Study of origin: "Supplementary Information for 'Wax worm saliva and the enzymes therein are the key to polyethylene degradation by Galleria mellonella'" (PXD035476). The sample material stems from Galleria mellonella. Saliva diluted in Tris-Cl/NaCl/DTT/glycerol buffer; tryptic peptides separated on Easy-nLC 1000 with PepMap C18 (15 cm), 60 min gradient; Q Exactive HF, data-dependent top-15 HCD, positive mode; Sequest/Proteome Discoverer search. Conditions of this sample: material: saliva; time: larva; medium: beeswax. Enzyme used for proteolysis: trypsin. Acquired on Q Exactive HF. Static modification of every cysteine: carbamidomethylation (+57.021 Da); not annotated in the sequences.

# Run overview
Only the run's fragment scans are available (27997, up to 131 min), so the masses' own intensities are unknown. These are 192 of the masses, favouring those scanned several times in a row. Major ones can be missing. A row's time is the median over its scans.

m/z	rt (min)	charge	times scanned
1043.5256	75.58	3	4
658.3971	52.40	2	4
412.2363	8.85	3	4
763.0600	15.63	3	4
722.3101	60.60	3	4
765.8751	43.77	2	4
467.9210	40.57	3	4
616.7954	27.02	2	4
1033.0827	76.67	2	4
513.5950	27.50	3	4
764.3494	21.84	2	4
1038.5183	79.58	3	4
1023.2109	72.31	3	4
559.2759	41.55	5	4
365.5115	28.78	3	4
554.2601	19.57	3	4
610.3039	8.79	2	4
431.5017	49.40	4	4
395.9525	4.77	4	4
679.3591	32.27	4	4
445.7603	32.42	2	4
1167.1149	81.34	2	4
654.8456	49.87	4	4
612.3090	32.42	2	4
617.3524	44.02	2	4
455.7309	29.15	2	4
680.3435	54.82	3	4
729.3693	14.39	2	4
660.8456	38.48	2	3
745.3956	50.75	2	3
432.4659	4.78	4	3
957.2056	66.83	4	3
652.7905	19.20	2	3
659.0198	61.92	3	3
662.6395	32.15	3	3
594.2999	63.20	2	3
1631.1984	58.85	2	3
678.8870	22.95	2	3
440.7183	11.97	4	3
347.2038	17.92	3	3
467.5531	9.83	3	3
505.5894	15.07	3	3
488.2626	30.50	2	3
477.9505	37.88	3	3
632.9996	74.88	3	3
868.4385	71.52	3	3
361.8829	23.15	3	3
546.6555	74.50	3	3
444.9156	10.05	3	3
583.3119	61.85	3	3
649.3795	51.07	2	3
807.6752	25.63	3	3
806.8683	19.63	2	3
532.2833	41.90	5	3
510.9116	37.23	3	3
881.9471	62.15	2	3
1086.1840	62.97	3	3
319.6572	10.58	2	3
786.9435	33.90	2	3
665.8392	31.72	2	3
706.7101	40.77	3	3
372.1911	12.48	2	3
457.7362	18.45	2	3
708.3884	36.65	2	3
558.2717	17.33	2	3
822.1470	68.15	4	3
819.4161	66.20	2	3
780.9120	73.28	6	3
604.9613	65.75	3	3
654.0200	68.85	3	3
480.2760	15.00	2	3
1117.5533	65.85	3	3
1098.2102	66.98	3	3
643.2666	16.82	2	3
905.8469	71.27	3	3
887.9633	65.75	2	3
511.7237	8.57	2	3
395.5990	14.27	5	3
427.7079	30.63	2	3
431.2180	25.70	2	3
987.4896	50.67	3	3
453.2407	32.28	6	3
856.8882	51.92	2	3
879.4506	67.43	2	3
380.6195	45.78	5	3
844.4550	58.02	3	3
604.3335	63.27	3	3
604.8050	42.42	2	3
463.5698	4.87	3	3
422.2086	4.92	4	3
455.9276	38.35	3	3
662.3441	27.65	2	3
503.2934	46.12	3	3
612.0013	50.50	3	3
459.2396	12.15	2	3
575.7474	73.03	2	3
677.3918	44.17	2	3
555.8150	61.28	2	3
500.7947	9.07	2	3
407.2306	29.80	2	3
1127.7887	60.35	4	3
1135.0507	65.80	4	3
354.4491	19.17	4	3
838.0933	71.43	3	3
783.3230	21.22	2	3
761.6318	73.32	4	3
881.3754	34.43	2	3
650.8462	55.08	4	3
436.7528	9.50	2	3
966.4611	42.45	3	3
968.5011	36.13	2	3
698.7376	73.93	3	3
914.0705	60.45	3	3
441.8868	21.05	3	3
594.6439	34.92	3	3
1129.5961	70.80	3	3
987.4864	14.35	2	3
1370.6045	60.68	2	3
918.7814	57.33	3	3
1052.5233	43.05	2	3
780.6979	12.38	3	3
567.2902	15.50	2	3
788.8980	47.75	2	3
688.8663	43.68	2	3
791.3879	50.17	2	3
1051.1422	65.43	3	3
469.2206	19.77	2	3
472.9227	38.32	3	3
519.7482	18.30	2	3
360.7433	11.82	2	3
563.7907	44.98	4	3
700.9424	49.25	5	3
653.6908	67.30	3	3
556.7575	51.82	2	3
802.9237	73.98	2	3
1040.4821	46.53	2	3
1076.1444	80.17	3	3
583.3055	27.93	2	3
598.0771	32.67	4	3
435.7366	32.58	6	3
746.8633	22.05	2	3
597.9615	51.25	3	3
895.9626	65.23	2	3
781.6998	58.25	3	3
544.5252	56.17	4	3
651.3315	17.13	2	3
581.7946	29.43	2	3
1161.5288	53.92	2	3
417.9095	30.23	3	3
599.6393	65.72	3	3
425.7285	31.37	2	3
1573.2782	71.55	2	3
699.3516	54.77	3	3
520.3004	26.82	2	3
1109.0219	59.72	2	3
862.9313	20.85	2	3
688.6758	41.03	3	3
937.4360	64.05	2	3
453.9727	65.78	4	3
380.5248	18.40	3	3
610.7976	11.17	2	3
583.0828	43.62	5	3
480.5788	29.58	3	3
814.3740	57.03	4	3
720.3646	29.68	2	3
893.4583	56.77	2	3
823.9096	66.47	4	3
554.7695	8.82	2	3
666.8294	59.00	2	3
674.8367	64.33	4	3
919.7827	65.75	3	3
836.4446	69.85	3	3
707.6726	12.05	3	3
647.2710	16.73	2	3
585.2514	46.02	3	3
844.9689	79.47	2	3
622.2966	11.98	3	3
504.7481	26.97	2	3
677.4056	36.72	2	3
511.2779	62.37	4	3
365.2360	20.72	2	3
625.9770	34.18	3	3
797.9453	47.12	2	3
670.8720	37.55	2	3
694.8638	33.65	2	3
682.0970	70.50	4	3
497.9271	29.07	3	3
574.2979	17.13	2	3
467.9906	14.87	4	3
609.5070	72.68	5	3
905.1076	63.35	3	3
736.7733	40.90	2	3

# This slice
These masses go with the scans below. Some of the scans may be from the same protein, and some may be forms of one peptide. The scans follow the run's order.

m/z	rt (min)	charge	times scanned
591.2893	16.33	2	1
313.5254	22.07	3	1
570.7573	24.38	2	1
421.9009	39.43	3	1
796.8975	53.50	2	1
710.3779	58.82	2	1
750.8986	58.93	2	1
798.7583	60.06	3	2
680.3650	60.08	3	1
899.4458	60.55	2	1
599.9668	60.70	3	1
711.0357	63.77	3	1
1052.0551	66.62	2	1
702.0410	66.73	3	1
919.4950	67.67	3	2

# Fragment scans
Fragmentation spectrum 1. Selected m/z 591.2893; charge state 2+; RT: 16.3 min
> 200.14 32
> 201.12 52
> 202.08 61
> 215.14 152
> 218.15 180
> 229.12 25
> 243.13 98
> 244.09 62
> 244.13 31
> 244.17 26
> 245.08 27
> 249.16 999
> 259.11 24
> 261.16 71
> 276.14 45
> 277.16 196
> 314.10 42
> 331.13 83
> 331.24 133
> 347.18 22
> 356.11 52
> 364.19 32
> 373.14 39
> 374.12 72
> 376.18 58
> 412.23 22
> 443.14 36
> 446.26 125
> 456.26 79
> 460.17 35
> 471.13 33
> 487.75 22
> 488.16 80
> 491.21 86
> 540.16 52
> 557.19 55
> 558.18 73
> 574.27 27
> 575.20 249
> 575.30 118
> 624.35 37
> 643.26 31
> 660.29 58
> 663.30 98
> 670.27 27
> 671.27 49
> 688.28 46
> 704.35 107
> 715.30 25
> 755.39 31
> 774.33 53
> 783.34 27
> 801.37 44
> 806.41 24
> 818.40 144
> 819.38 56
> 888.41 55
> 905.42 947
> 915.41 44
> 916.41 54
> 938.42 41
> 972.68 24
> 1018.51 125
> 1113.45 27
Peptide matches: {"YLSNEEDIAK": 0.99}
Source protein: Uncharacterized protein LOC113512815 (LOC113512815, A0ABM3MGH3)
Interpreted peaks:
  200.14 y2-H2O
  201.12 y2-NH3
  202.08 int. SN
  218.15 y2
  229.12 int. DI
  244.09 int. NE
  245.08 int. ED
  249.16 a2
  277.16 b2
  331.13 int. SNE
  331.24 y3
  356.11 int. EED-H2O
  364.19 b3
  373.14 int. NEE
  374.12 int. EED
  446.26 y4
  460.17 int. SNEE
  488.16 int. NEED
  575.30 y5
  704.35 y6
  801.37 y7-NH3
  818.40 y7
  888.41 y8-NH3
  905.42 y8
  1018.51 y9

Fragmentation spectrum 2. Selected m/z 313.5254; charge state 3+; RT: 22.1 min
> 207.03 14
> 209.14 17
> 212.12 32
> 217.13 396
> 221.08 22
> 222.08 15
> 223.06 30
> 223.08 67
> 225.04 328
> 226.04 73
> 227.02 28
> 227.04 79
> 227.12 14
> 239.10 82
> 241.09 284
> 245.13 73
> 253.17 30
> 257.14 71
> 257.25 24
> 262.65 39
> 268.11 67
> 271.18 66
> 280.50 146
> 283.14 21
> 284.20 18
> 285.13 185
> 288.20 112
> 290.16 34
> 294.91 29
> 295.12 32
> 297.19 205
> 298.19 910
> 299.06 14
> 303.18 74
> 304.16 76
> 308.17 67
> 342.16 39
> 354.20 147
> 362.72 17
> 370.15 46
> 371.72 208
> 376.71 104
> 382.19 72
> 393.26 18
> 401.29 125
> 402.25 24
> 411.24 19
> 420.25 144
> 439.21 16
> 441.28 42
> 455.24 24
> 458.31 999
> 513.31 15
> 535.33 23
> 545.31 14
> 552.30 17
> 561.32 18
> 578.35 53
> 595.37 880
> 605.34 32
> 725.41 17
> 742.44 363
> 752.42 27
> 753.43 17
Peptide matches: {"VPFHGLLR": 0.99}
Source protein: Vanin-like protein 2 isoform X1 (LOC113515228, A0ABM3MLP3)
Interpreted peaks:
  217.13 int. PF-CO
  245.13 int. PF
  257.14 int. FH-CO
  271.18 y2-NH3
  280.50 y7³⁺
  284.20 int. GLL
  285.13 int. FH
  288.20 y2
  298.19 y5²⁺
  308.17 int. HGL
  342.16 int. FHG
  371.72 y6²⁺
  382.19 int. PFH
  401.29 y3
  420.25 y7²⁺
  439.21 int. PFHG
  441.28 y4-NH3
  455.24 int. FHGL
  458.31 y4
  552.30 int. PFHGL
  578.35 y5-NH3
  595.37 y5
  725.41 y6-NH3
  742.44 y6

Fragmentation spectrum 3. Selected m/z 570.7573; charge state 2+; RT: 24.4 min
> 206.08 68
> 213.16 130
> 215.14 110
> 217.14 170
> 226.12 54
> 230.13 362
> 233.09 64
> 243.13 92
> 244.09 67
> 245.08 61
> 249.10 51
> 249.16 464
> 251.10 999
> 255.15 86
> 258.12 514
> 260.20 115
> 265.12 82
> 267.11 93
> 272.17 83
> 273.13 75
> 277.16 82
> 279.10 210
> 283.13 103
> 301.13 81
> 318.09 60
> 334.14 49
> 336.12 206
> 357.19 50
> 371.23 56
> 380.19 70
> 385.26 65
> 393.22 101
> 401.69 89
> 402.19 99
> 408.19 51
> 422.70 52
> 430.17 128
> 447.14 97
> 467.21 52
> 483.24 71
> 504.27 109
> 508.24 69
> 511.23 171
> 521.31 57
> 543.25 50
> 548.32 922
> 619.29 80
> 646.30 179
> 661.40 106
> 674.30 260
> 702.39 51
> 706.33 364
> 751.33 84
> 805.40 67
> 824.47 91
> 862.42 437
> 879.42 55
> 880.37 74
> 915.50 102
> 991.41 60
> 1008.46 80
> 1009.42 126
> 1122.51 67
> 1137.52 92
Peptide matches: {"DYGVSDDELK": 0.99}
Source protein: Uncharacterized protein LOC113512815 (LOC113512815, A0ABM3MGH3)
Interpreted peaks:
  251.10 a2
  260.20 y2
  279.10 b2
  318.09 int. SDD
  336.12 b3
  371.23 y3-H2O
  422.70 y8-H2O²⁺
  447.14 int. SDDE
  504.27 y4
  619.29 y5
  706.33 y6
  805.40 y7
  862.42 y8

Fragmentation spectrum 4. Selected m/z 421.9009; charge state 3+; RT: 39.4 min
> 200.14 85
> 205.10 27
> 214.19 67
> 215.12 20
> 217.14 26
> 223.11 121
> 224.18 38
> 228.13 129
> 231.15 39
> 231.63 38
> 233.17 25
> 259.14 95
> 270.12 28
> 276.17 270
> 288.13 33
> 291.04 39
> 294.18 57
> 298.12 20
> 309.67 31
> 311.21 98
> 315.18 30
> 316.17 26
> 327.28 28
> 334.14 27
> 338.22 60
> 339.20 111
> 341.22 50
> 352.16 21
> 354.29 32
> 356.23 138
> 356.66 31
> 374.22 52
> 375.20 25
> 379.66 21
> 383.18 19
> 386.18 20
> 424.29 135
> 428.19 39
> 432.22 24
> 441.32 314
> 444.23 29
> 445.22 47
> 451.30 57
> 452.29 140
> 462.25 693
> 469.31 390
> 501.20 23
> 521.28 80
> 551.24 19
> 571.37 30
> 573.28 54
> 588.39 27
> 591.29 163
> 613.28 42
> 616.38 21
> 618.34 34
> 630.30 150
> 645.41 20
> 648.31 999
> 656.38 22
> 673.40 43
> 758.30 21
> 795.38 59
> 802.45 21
Peptide matches: {"KINLFGEWTR": 0.99}
Source protein: Vanin-like protein 2 isoform X1 (LOC113515228, A0ABM3MLP3)
Interpreted peaks:
  200.14 int. IN-CO
  205.10 int. FG
  214.19 a2
  223.11 y3-NH3²⁺
  224.18 b2-H2O
  228.13 int. IN
  231.63 y3²⁺
  259.14 y2-NH3
  270.12 int. WT-H2O
  276.17 y2
  288.13 int. WT
  334.14 int. FGE
  338.22 b3-H2O
  339.20 b3-NH3
  341.22 int. INL
  356.23 b3
  375.20 int. NLF
  432.22 int. NLFG
  441.32 a4
  444.23 y3-H2O
  445.22 y3-NH3
  451.30 b4-H2O
  452.29 b4-NH3
  462.25 y3
  469.31 b4
  573.28 y4-H2O
  588.39 a5
  591.29 y4
  616.38 b5
  630.30 y5-H2O
  645.41 a6
  648.31 y5
  656.38 b6-NH3
  673.40 b6
  795.38 y6
  802.45 b7

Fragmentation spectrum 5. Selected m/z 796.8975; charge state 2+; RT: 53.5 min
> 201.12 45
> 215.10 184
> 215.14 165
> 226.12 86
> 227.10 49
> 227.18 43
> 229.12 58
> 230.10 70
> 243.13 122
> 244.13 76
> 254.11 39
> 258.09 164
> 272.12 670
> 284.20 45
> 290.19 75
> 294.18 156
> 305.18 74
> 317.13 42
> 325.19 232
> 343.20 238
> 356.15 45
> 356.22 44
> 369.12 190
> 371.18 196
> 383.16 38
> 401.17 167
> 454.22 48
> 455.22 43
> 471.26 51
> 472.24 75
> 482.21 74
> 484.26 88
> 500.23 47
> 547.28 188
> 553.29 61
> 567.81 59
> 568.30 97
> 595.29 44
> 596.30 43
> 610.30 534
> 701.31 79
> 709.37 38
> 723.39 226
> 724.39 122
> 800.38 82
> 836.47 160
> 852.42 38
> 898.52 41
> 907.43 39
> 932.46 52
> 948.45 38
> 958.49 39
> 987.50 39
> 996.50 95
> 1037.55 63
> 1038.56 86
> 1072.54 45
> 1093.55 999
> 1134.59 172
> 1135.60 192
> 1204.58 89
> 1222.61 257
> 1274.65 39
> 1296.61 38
Peptide matches: {"VDGVEPCLIGCVFK": 0.99}
Source protein: Uncharacterized protein LOC113512815 (LOC113512815, A0ABM3MGH3)
Interpreted peaks:
  201.12 int. VE-CO
  215.10 b2
  227.10 int. EP
  227.18 int. LI
  229.12 int. VE
  230.10 int. PC-CO
  244.13 a3
  254.11 b3-H2O
  258.09 int. PC
  272.12 b3
  284.20 int. LIG
  294.18 y2
  317.13 int. GCV
  401.17 int. DGVE
  472.24 a5
  484.26 int. PCLI
  500.23 b5
  547.28 y9²⁺
  553.29 y4
  610.30 y5
  701.31 int. PCLIGC
  723.39 y6
  836.47 y7
  996.50 y8
  1093.55 y9
  1204.58 y10-H2O
  1222.61 y10

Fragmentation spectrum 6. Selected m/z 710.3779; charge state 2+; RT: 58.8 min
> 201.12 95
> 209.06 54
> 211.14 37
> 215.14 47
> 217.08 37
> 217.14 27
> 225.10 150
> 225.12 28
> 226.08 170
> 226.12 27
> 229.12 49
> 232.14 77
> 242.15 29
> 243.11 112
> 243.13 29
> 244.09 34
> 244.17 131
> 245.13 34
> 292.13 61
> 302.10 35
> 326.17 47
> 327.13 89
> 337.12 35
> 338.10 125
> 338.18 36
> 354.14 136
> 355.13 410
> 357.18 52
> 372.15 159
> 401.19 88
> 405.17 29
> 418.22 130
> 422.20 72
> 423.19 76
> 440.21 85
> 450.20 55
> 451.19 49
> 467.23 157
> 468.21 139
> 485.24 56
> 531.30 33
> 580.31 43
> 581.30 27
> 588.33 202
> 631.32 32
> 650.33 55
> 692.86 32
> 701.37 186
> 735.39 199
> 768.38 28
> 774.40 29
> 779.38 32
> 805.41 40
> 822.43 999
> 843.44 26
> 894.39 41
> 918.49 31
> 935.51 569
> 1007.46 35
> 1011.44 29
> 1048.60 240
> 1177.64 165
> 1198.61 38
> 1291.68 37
Peptide matches: {"QNELISFGIWGR": 0.99}
Source protein: Vanin-like protein 2 isoform X1 (LOC113515228, A0ABM3MLP3)
Interpreted peaks:
  201.12 int. IS
  215.14 int. EL-CO
  225.10 b2-H2O
  225.12 int. EL-H2O
  226.08 b2-NH3
  232.14 y2
  243.11 b2
  243.13 int. EL
  244.09 int. NE
  292.13 int. SFG
  354.14 b3-H2O
  355.13 b3-NH3
  357.18 int. NEL
  372.15 b3
  401.19 y3-NH3
  418.22 y3
  467.23 b4-H2O
  468.21 b4-NH3
  485.24 b4
  531.30 y4
  580.31 b5-H2O
  588.33 y5
  701.37 p-H2O²⁺
  735.39 y6
  805.41 y7-NH3
  822.43 y7
  918.49 y8-NH3
  935.51 y8
  1048.60 y9
  1177.64 y10
  1291.68 y11

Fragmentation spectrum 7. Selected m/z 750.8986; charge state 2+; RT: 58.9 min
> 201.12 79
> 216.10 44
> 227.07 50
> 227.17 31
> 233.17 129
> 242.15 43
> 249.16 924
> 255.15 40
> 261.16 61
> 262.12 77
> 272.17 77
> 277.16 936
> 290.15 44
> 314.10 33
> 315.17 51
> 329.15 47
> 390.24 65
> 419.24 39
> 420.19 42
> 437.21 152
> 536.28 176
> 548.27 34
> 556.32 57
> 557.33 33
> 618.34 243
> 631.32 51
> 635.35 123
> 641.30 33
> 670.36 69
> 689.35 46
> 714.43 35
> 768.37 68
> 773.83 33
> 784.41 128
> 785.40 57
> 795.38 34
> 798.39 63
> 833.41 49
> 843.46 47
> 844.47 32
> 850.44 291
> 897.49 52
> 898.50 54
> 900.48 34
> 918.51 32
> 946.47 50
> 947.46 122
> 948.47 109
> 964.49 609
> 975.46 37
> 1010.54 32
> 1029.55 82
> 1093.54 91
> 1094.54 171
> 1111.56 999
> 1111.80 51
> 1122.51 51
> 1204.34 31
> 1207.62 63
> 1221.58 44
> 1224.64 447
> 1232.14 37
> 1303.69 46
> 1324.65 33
Peptide matches: {"LYIFNTNVVFDR": 0.99}
Source protein: Vanin-like protein 2 isoform X1 (LOC113515228, A0ABM3MLP3)
Interpreted peaks:
  216.10 int. NT
  233.17 int. IF-CO
  249.16 a2
  261.16 int. IF
  262.12 int. FN
  277.16 b2
  290.15 y2
  315.17 int. TNV
  390.24 b3
  420.19 y3-NH3
  437.21 y3
  536.28 y4
  635.35 y5
  850.44 y7
  946.47 y8-H2O
  947.46 y8-NH3
  964.49 y8
  1093.54 y9-H2O
  1094.54 y9-NH3
  1111.56 y9
  1207.62 y10-NH3
  1224.64 y10

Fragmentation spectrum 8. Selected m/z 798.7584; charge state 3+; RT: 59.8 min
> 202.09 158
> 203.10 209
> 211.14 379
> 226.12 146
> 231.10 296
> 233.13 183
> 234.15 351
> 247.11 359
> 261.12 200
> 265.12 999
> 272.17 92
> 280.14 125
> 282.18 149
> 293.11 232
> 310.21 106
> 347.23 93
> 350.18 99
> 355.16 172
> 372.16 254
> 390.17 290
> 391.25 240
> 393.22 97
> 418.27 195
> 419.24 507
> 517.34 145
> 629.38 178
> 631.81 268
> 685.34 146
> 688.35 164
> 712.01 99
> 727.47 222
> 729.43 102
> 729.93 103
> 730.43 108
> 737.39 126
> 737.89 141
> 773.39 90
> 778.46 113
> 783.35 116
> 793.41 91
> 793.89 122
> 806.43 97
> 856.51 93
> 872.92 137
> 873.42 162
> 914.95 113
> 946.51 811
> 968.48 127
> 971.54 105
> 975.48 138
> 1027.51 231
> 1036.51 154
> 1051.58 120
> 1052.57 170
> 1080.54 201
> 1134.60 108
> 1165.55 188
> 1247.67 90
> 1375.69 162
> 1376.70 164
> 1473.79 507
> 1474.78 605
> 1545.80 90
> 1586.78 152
Peptide matches: {"EYPIPALHPELYDEPIVAISK": 0.99}
Source protein: Vanin-like protein 2 isoform X1 (LOC113515228, A0ABM3MLP3)
Interpreted peaks:
  234.15 y2
  265.12 a2
  282.18 int. IPA
  293.11 b2
  310.21 int. PIV
  347.23 y3
  372.16 b3-H2O
  390.17 b3
  418.27 y4
  419.24 int. PALH
  517.34 y5
  629.38 int. PIPALH
  727.47 y7
  737.39 y13²⁺
  737.89 y13²⁺ isotope
  856.51 y8
  946.51 y17²⁺
  971.54 y9
  1051.58 y19²⁺
  1134.60 y10
  1473.79 y13
  1474.78 y13 isotope

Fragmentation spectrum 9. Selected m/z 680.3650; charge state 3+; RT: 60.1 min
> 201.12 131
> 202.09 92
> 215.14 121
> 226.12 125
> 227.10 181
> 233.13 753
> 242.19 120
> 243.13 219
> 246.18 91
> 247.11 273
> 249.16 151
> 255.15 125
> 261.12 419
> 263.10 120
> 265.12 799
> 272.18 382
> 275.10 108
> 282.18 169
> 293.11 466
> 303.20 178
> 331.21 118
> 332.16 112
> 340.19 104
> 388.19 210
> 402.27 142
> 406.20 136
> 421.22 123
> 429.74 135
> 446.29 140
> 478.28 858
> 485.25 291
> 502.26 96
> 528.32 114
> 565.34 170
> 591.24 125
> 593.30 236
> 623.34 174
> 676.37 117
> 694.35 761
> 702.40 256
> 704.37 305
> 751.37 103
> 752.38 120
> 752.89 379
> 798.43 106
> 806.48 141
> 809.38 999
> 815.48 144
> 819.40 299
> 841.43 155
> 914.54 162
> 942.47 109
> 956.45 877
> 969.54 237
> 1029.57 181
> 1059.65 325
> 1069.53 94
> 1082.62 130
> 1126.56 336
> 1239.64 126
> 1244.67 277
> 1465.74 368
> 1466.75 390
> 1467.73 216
Peptide matches: {"YPALKPELGLFDTDFGVR as its M+1 isotope": 0.99}
Source protein: Vanin-like protein 2 isoform X1 (LOC113515228, A0ABM3MLP3)
Interpreted peaks:
  215.14 int. EL-CO
  227.10 int. PE
  233.13 a2
  242.19 int. LK
  243.13 int. EL
  261.12 b2
  263.10 int. FD
  282.18 int. PAL
  331.21 y3
  332.16 b3
  340.19 int. PEL
  478.28 y4
  593.30 y5
  694.35 y6
  809.38 y7
  956.45 y8
  969.54 b9
  1069.53 y9
  1082.62 b10
  1126.56 y10
  1239.64 y11
  1465.74 y13
  1466.75 y13 isotope

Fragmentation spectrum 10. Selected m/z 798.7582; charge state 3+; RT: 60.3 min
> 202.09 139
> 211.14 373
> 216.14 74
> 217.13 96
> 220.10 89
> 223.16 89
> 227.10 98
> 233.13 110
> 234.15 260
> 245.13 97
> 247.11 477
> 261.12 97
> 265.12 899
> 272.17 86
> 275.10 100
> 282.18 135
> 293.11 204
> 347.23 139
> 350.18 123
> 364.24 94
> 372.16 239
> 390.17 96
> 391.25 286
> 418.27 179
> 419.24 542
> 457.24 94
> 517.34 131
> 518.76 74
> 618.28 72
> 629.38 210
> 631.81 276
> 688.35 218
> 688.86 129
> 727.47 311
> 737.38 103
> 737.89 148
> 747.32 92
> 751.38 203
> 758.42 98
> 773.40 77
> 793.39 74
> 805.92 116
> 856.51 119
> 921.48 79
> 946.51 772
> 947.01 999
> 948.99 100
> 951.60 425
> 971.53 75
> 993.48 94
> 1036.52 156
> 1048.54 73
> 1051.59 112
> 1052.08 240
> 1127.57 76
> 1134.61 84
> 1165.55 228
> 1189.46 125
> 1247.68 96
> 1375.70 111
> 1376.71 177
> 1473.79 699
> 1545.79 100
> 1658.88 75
Same precursor as scan 8. Recurring here: scan 8's y5, y7, y8, y9, y10, y13, y17²⁺ and y19²⁺.
Peptide matches: {"EYPIPALHPELYDEPIVAISK": 0.99}
Source protein: Vanin-like protein 2 isoform X1 (LOC113515228, A0ABM3MLP3)
Interpreted peaks:
  211.14 int. PI
  216.14 y2-H2O
  227.10 int. PE
  233.13 int. YP-CO
  234.15 y2
  261.12 int. YP
  265.12 a2
  275.10 b2-H2O
  282.18 int. IPA
  293.11 b2
  347.23 y3
  364.24 y7²⁺
  372.16 b3-H2O
  390.17 b3
  418.27 y4
  419.24 int. PALH
  517.34 y5
  618.28 int. PELYD
  629.38 int. PIPALH
  688.86 y12²⁺
  727.47 y7
  747.32 int. PELYDE
  805.92 y14²⁺
  856.51 y8
  921.48 b8
  946.51 y17²⁺
  947.01 y17²⁺ isotope
  971.53 y9
  1051.59 y19²⁺
  1134.61 y10
  1247.68 y11
  1376.71 y12
  1473.79 y13

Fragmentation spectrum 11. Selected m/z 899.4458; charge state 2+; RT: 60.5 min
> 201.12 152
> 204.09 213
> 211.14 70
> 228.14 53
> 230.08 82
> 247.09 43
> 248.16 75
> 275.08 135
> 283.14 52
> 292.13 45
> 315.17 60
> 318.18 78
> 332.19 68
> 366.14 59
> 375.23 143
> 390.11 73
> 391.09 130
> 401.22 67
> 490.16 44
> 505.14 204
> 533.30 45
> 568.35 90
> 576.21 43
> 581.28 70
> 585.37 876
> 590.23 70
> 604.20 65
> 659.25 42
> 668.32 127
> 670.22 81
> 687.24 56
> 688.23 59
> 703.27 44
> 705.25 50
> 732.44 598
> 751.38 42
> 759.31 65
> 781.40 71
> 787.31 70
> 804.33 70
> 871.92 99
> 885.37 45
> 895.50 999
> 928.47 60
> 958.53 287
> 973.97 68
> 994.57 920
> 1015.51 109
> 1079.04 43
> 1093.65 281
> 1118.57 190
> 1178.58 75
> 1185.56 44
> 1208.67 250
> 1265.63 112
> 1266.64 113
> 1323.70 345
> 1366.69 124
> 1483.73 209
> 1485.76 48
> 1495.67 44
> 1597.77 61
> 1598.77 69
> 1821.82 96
Peptide matches: {"SLNCDDVVYFPISLR": 0.99}
Source protein: Vanin-like protein 2 isoform X1 (LOC113515228, A0ABM3MLP3)
Interpreted peaks:
  201.12 b2
  211.14 int. PI
  228.14 int. LN
  247.09 int. NC-CO
  275.08 int. NC
  315.17 b3
  375.23 y3
  390.11 int. NCD
  391.09 int. CDD
  490.16 int. CDDV
  505.14 int. NCDD
  568.35 y5-NH3
  585.37 y5
  590.23 b5
  687.24 b6-H2O
  688.23 b6-NH3
  705.25 b6
  732.44 y6
  787.31 b7-NH3
  804.33 b7
  885.37 b8-H2O
  895.50 y7
  994.57 y8
  1093.65 y9
  1208.67 y10
  1323.70 y11
  1483.73 y12
  1597.77 y13
  1598.77 y13 isotope
Probably co-isolated: LGFLTFCPTNLGTTVR (2+, m/z 898.98): b3 318.18, y5 533.30, y9 958.53, y11 1265.63, y12 1366.69

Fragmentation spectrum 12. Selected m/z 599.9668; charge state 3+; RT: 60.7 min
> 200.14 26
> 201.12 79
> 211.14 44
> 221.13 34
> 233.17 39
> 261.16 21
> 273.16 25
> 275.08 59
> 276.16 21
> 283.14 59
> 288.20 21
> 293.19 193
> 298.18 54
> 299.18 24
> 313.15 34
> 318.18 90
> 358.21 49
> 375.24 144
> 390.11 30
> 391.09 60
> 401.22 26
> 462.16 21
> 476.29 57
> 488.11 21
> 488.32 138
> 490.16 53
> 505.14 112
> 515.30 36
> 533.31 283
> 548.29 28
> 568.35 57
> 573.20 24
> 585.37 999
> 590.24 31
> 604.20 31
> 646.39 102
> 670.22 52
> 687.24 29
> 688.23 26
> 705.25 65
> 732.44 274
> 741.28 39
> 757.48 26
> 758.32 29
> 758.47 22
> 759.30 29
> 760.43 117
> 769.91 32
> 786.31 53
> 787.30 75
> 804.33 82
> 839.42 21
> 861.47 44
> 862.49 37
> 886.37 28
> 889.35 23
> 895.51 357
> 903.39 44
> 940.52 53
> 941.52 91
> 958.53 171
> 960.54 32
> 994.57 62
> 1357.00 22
Same neutral mass as scan 11, at another charge and at about the same time. The peaks in common include scan 11's b2, b6, y3, y5, y6, y7 and y8.
Peptide matches: {"SLNCDDVVYFPISLR": 0.99}
Source protein: Vanin-like protein 2 isoform X1 (LOC113515228, A0ABM3MLP3)
Interpreted peaks:
  201.12 b2
  211.14 int. PI
  275.08 int. NC
  288.20 y2
  293.19 y5²⁺
  298.18 int. PIS
  358.21 y3-NH3
  375.24 y3
  390.11 int. NCD
  391.09 int. CDD
  488.32 y4
  490.16 int. CDDV
  505.14 int. NCDD
  568.35 y5-NH3
  573.20 b5-NH3
  585.37 y5
  687.24 b6-H2O
  688.23 b6-NH3
  705.25 b6
  732.44 y6
  786.31 b7-H2O
  787.30 b7-NH3
  886.37 b8-NH3
  895.51 y7
  903.39 b8
  994.57 y8
Probably co-isolated: LGFLTFCPTNLGTTVR (3+, m/z 599.65): b3 318.18, y4 476.29, y5 533.31, y6 646.39, y7 760.43, b7 839.42, y9 958.53

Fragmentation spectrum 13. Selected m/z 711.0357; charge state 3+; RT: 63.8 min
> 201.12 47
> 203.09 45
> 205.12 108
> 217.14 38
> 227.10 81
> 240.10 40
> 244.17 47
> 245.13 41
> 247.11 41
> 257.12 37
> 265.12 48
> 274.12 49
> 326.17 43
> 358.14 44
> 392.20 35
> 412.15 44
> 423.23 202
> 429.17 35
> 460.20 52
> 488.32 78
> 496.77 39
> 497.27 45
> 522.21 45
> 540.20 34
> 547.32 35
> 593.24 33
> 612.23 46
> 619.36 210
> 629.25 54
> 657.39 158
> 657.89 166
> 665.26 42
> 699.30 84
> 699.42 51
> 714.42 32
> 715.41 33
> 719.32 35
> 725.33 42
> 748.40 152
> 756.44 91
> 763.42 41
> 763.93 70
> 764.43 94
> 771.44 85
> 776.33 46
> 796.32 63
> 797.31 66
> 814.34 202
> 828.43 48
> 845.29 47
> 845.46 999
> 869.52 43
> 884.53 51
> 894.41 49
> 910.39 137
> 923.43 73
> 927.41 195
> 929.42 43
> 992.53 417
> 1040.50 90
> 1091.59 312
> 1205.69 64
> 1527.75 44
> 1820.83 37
Peptide matches: {"NAAEQNADIIVFPEMTLVR": 0.99}
Source protein: Vanin-like protein 2 isoform X1 (LOC113515228, A0ABM3MLP3)
Interpreted peaks:
  217.14 int. FP-CO
  227.10 int. PE
  240.10 b3-NH3
  245.13 int. FP
  257.12 b3
  358.14 int. PEM
  423.23 y7²⁺
  429.17 int. QNAD
  488.32 y4
  496.77 y8²⁺
  497.27 y8²⁺ isotope
  619.36 y5
  699.30 b7
  748.40 y6
  796.32 b8-H2O
  797.31 b8-NH3
  814.34 b8
  828.43 y7-NH3
  845.46 y7
  910.39 b9-NH3
  927.41 b9
  992.53 y8
  1040.50 b10
  1091.59 y9

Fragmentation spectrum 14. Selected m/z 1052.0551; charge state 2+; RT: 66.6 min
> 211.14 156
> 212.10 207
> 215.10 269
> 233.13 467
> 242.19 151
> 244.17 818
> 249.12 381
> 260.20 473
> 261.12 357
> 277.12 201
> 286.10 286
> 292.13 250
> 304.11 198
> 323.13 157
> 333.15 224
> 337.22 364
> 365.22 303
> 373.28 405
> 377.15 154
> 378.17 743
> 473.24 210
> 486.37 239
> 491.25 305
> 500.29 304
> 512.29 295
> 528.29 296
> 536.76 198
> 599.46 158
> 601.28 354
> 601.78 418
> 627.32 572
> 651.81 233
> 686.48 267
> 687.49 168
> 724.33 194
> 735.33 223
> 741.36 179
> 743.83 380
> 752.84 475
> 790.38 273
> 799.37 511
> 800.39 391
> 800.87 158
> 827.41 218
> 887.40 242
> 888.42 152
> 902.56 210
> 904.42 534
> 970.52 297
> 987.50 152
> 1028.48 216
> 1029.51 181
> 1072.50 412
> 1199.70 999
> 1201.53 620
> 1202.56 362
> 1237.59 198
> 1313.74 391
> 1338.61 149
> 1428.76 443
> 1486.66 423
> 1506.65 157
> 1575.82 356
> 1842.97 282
Peptide matches: {"YPGPIFDNPAETDSLLLIK": 0.99}
Source protein: Vanin-like protein 2 isoform X1 (LOC113515228, A0ABM3MLP3)
Interpreted peaks:
  233.13 a2
  242.19 y2-H2O
  260.20 y2
  261.12 b2
  286.10 int. TDS-H2O
  304.11 int. TDS
  365.22 int. PGPI
  373.28 y3
  377.15 int. FDN
  473.24 int. PIFD
  486.37 y4
  500.29 a5
  512.29 int. PGPIF
  528.29 b5
  599.46 y5
  627.32 int. PGPIFD
  686.48 y6
  790.38 b7
  887.40 b8-NH3
  902.56 y8
  904.42 b8
  970.52 y18²⁺
  1072.50 b10
  1199.70 y11
  1313.74 y12
  1428.76 y13
  1486.66 b14-H2O
  1575.82 y14
  1842.97 y17

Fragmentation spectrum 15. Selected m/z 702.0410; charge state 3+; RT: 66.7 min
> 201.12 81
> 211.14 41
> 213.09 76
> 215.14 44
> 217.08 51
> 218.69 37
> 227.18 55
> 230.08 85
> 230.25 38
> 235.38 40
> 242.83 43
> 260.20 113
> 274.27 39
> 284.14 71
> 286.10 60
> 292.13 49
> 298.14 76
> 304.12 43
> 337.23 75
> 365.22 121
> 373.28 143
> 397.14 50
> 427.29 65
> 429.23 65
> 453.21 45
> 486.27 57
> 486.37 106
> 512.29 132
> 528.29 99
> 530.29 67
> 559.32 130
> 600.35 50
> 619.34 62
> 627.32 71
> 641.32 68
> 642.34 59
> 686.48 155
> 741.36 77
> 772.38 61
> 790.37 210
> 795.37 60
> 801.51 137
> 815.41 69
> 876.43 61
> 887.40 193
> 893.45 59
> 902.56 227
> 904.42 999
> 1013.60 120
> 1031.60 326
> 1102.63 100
Peptide matches: {"YPGPIFDNPAETDSLLLIK as its M+1 isotope": 0.99}
Source protein: Vanin-like protein 2 isoform X1 (LOC113515228, A0ABM3MLP3)
Interpreted peaks:
  201.12 int. SL
  211.14 int. PI
  217.08 int. TD
  227.18 int. LL
  230.08 int. DN
  260.20 y2
  298.14 int. PAE
  365.22 int. PGPI
  373.28 y3
  486.37 y4
  512.29 int. PGPIF
  528.29 b5
  600.35 y11²⁺
  686.48 y6
  790.37 b7
  801.51 y7
  876.43 a8
  887.40 b8-NH3
  902.56 y8
  904.42 b8
  1013.60 y9-H2O
  1031.60 y9
  1102.63 y10

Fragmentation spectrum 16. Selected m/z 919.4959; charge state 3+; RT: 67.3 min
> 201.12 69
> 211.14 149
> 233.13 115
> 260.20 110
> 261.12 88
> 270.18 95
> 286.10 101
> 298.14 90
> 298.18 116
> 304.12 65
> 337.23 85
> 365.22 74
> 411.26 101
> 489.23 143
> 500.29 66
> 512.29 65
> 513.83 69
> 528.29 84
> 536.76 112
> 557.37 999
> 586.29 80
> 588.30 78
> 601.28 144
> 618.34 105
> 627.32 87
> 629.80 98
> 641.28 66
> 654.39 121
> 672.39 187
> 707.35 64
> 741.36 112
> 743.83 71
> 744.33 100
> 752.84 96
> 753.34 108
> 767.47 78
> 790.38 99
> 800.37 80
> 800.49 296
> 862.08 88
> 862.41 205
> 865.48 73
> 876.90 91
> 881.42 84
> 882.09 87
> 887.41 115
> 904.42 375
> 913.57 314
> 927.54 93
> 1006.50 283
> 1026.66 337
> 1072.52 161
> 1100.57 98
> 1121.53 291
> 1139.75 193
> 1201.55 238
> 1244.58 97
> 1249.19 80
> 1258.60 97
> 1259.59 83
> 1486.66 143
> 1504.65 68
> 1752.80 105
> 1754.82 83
Relative to scan 14, the neutral mass is about 653.37 Da heavier. Shared peaks include that scan's b2, b7, b8, b10 and y2. Moved by the same mass: that scan's y3 to 1026.66 (y9 here), y4 to 1139.75 (y10 here).
Peptide matches: {"YPGPIFDNPAETDSLLLIKDPSLLK": 0.80, "PYGPIFDNPAETDSLLLIKDPSLLK": 0.15}
Two adjacent residues could be the other way round.
Source protein: Vanin-like protein 2 isoform X1 (LOC113515228, A0ABM3MLP3), if the peptide is right
Interpreted peaks for the first candidate:
  201.12 int. SL
  211.14 int. PI
  233.13 a2
  260.20 y2
  261.12 b2
  270.18 y5-H2O²⁺
  286.10 int. TDS-H2O
  298.14 int. PAE
  298.18 int. PSL
  304.12 int. TDS
  365.22 int. PGPI
  411.26 int. PSLL
  512.29 int. PGPIF
  513.83 y9²⁺
  557.37 y5
  627.32 int. PGPIFD
  654.39 y6-H2O
  672.39 y6
  790.38 b7
  800.49 y7
  904.42 b8
  913.57 y8
  1026.66 y9
  1072.52 b10
  1100.57 b20²⁺
  1139.75 y10
  1201.55 b11
  1486.66 b14-H2O

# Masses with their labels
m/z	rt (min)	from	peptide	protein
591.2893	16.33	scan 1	YLSNEEDIAK	Uncharacterized protein LOC113512815 (A0ABM3MGH3)
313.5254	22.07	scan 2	VPFHGLLR	Vanin-like protein 2 isoform X1 (A0ABM3MLP3)
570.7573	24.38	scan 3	DYGVSDDELK	Uncharacterized protein LOC113512815 (A0ABM3MGH3)
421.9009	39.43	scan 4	KINLFGEWTR	Vanin-like protein 2 isoform X1 (A0ABM3MLP3)
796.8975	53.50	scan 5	VDGVEPCLIGCVFK	Uncharacterized protein LOC113512815 (A0ABM3MGH3)
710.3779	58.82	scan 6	QNELISFGIWGR	Vanin-like protein 2 isoform X1 (A0ABM3MLP3)
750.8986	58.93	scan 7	LYIFNTNVVFDR	Vanin-like protein 2 isoform X1 (A0ABM3MLP3)
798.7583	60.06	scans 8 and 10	EYPIPALHPELYDEPIVAISK	Vanin-like protein 2 isoform X1 (A0ABM3MLP3)
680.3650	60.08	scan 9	YPALKPELGLFDTDFGVR as its M+1 isotope	Vanin-like protein 2 isoform X1 (A0ABM3MLP3)
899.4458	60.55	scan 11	SLNCDDVVYFPISLR	Vanin-like protein 2 isoform X1 (A0ABM3MLP3)
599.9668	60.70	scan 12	SLNCDDVVYFPISLR	Vanin-like protein 2 isoform X1 (A0ABM3MLP3)
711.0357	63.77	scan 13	NAAEQNADIIVFPEMTLVR	Vanin-like protein 2 isoform X1 (A0ABM3MLP3)
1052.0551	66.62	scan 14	YPGPIFDNPAETDSLLLIK	Vanin-like protein 2 isoform X1 (A0ABM3MLP3)
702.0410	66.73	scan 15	YPGPIFDNPAETDSLLLIK as its M+1 isotope	Vanin-like protein 2 isoform X1 (A0ABM3MLP3)
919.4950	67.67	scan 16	YPGPIFDNPAETDSLLLIKDPSLLK (uncertain)	Vanin-like protein 2 isoform X1 (A0ABM3MLP3), if the peptide is right

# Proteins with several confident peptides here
- Scans 1, 3 and 5: 3 peptides of Uncharacterized protein LOC113512815 (LOC113512815, A0ABM3MGH3). These scans cover residues 42-51, 59-72 and 95-104 of its 317 residues.
- Scans 2, 4, 6, 7, 8, 9, 10, 11, 12, 13, 14 and 15: 9 peptides of Vanin-like protein 2 isoform X1 (LOC113515228, A0ABM3MLP3). These scans cover residues 55-73, 80-108, 140-151, 161-188, 298-316, 425-439 and 478-489 of its 523 residues. Scan 16 may belong here too.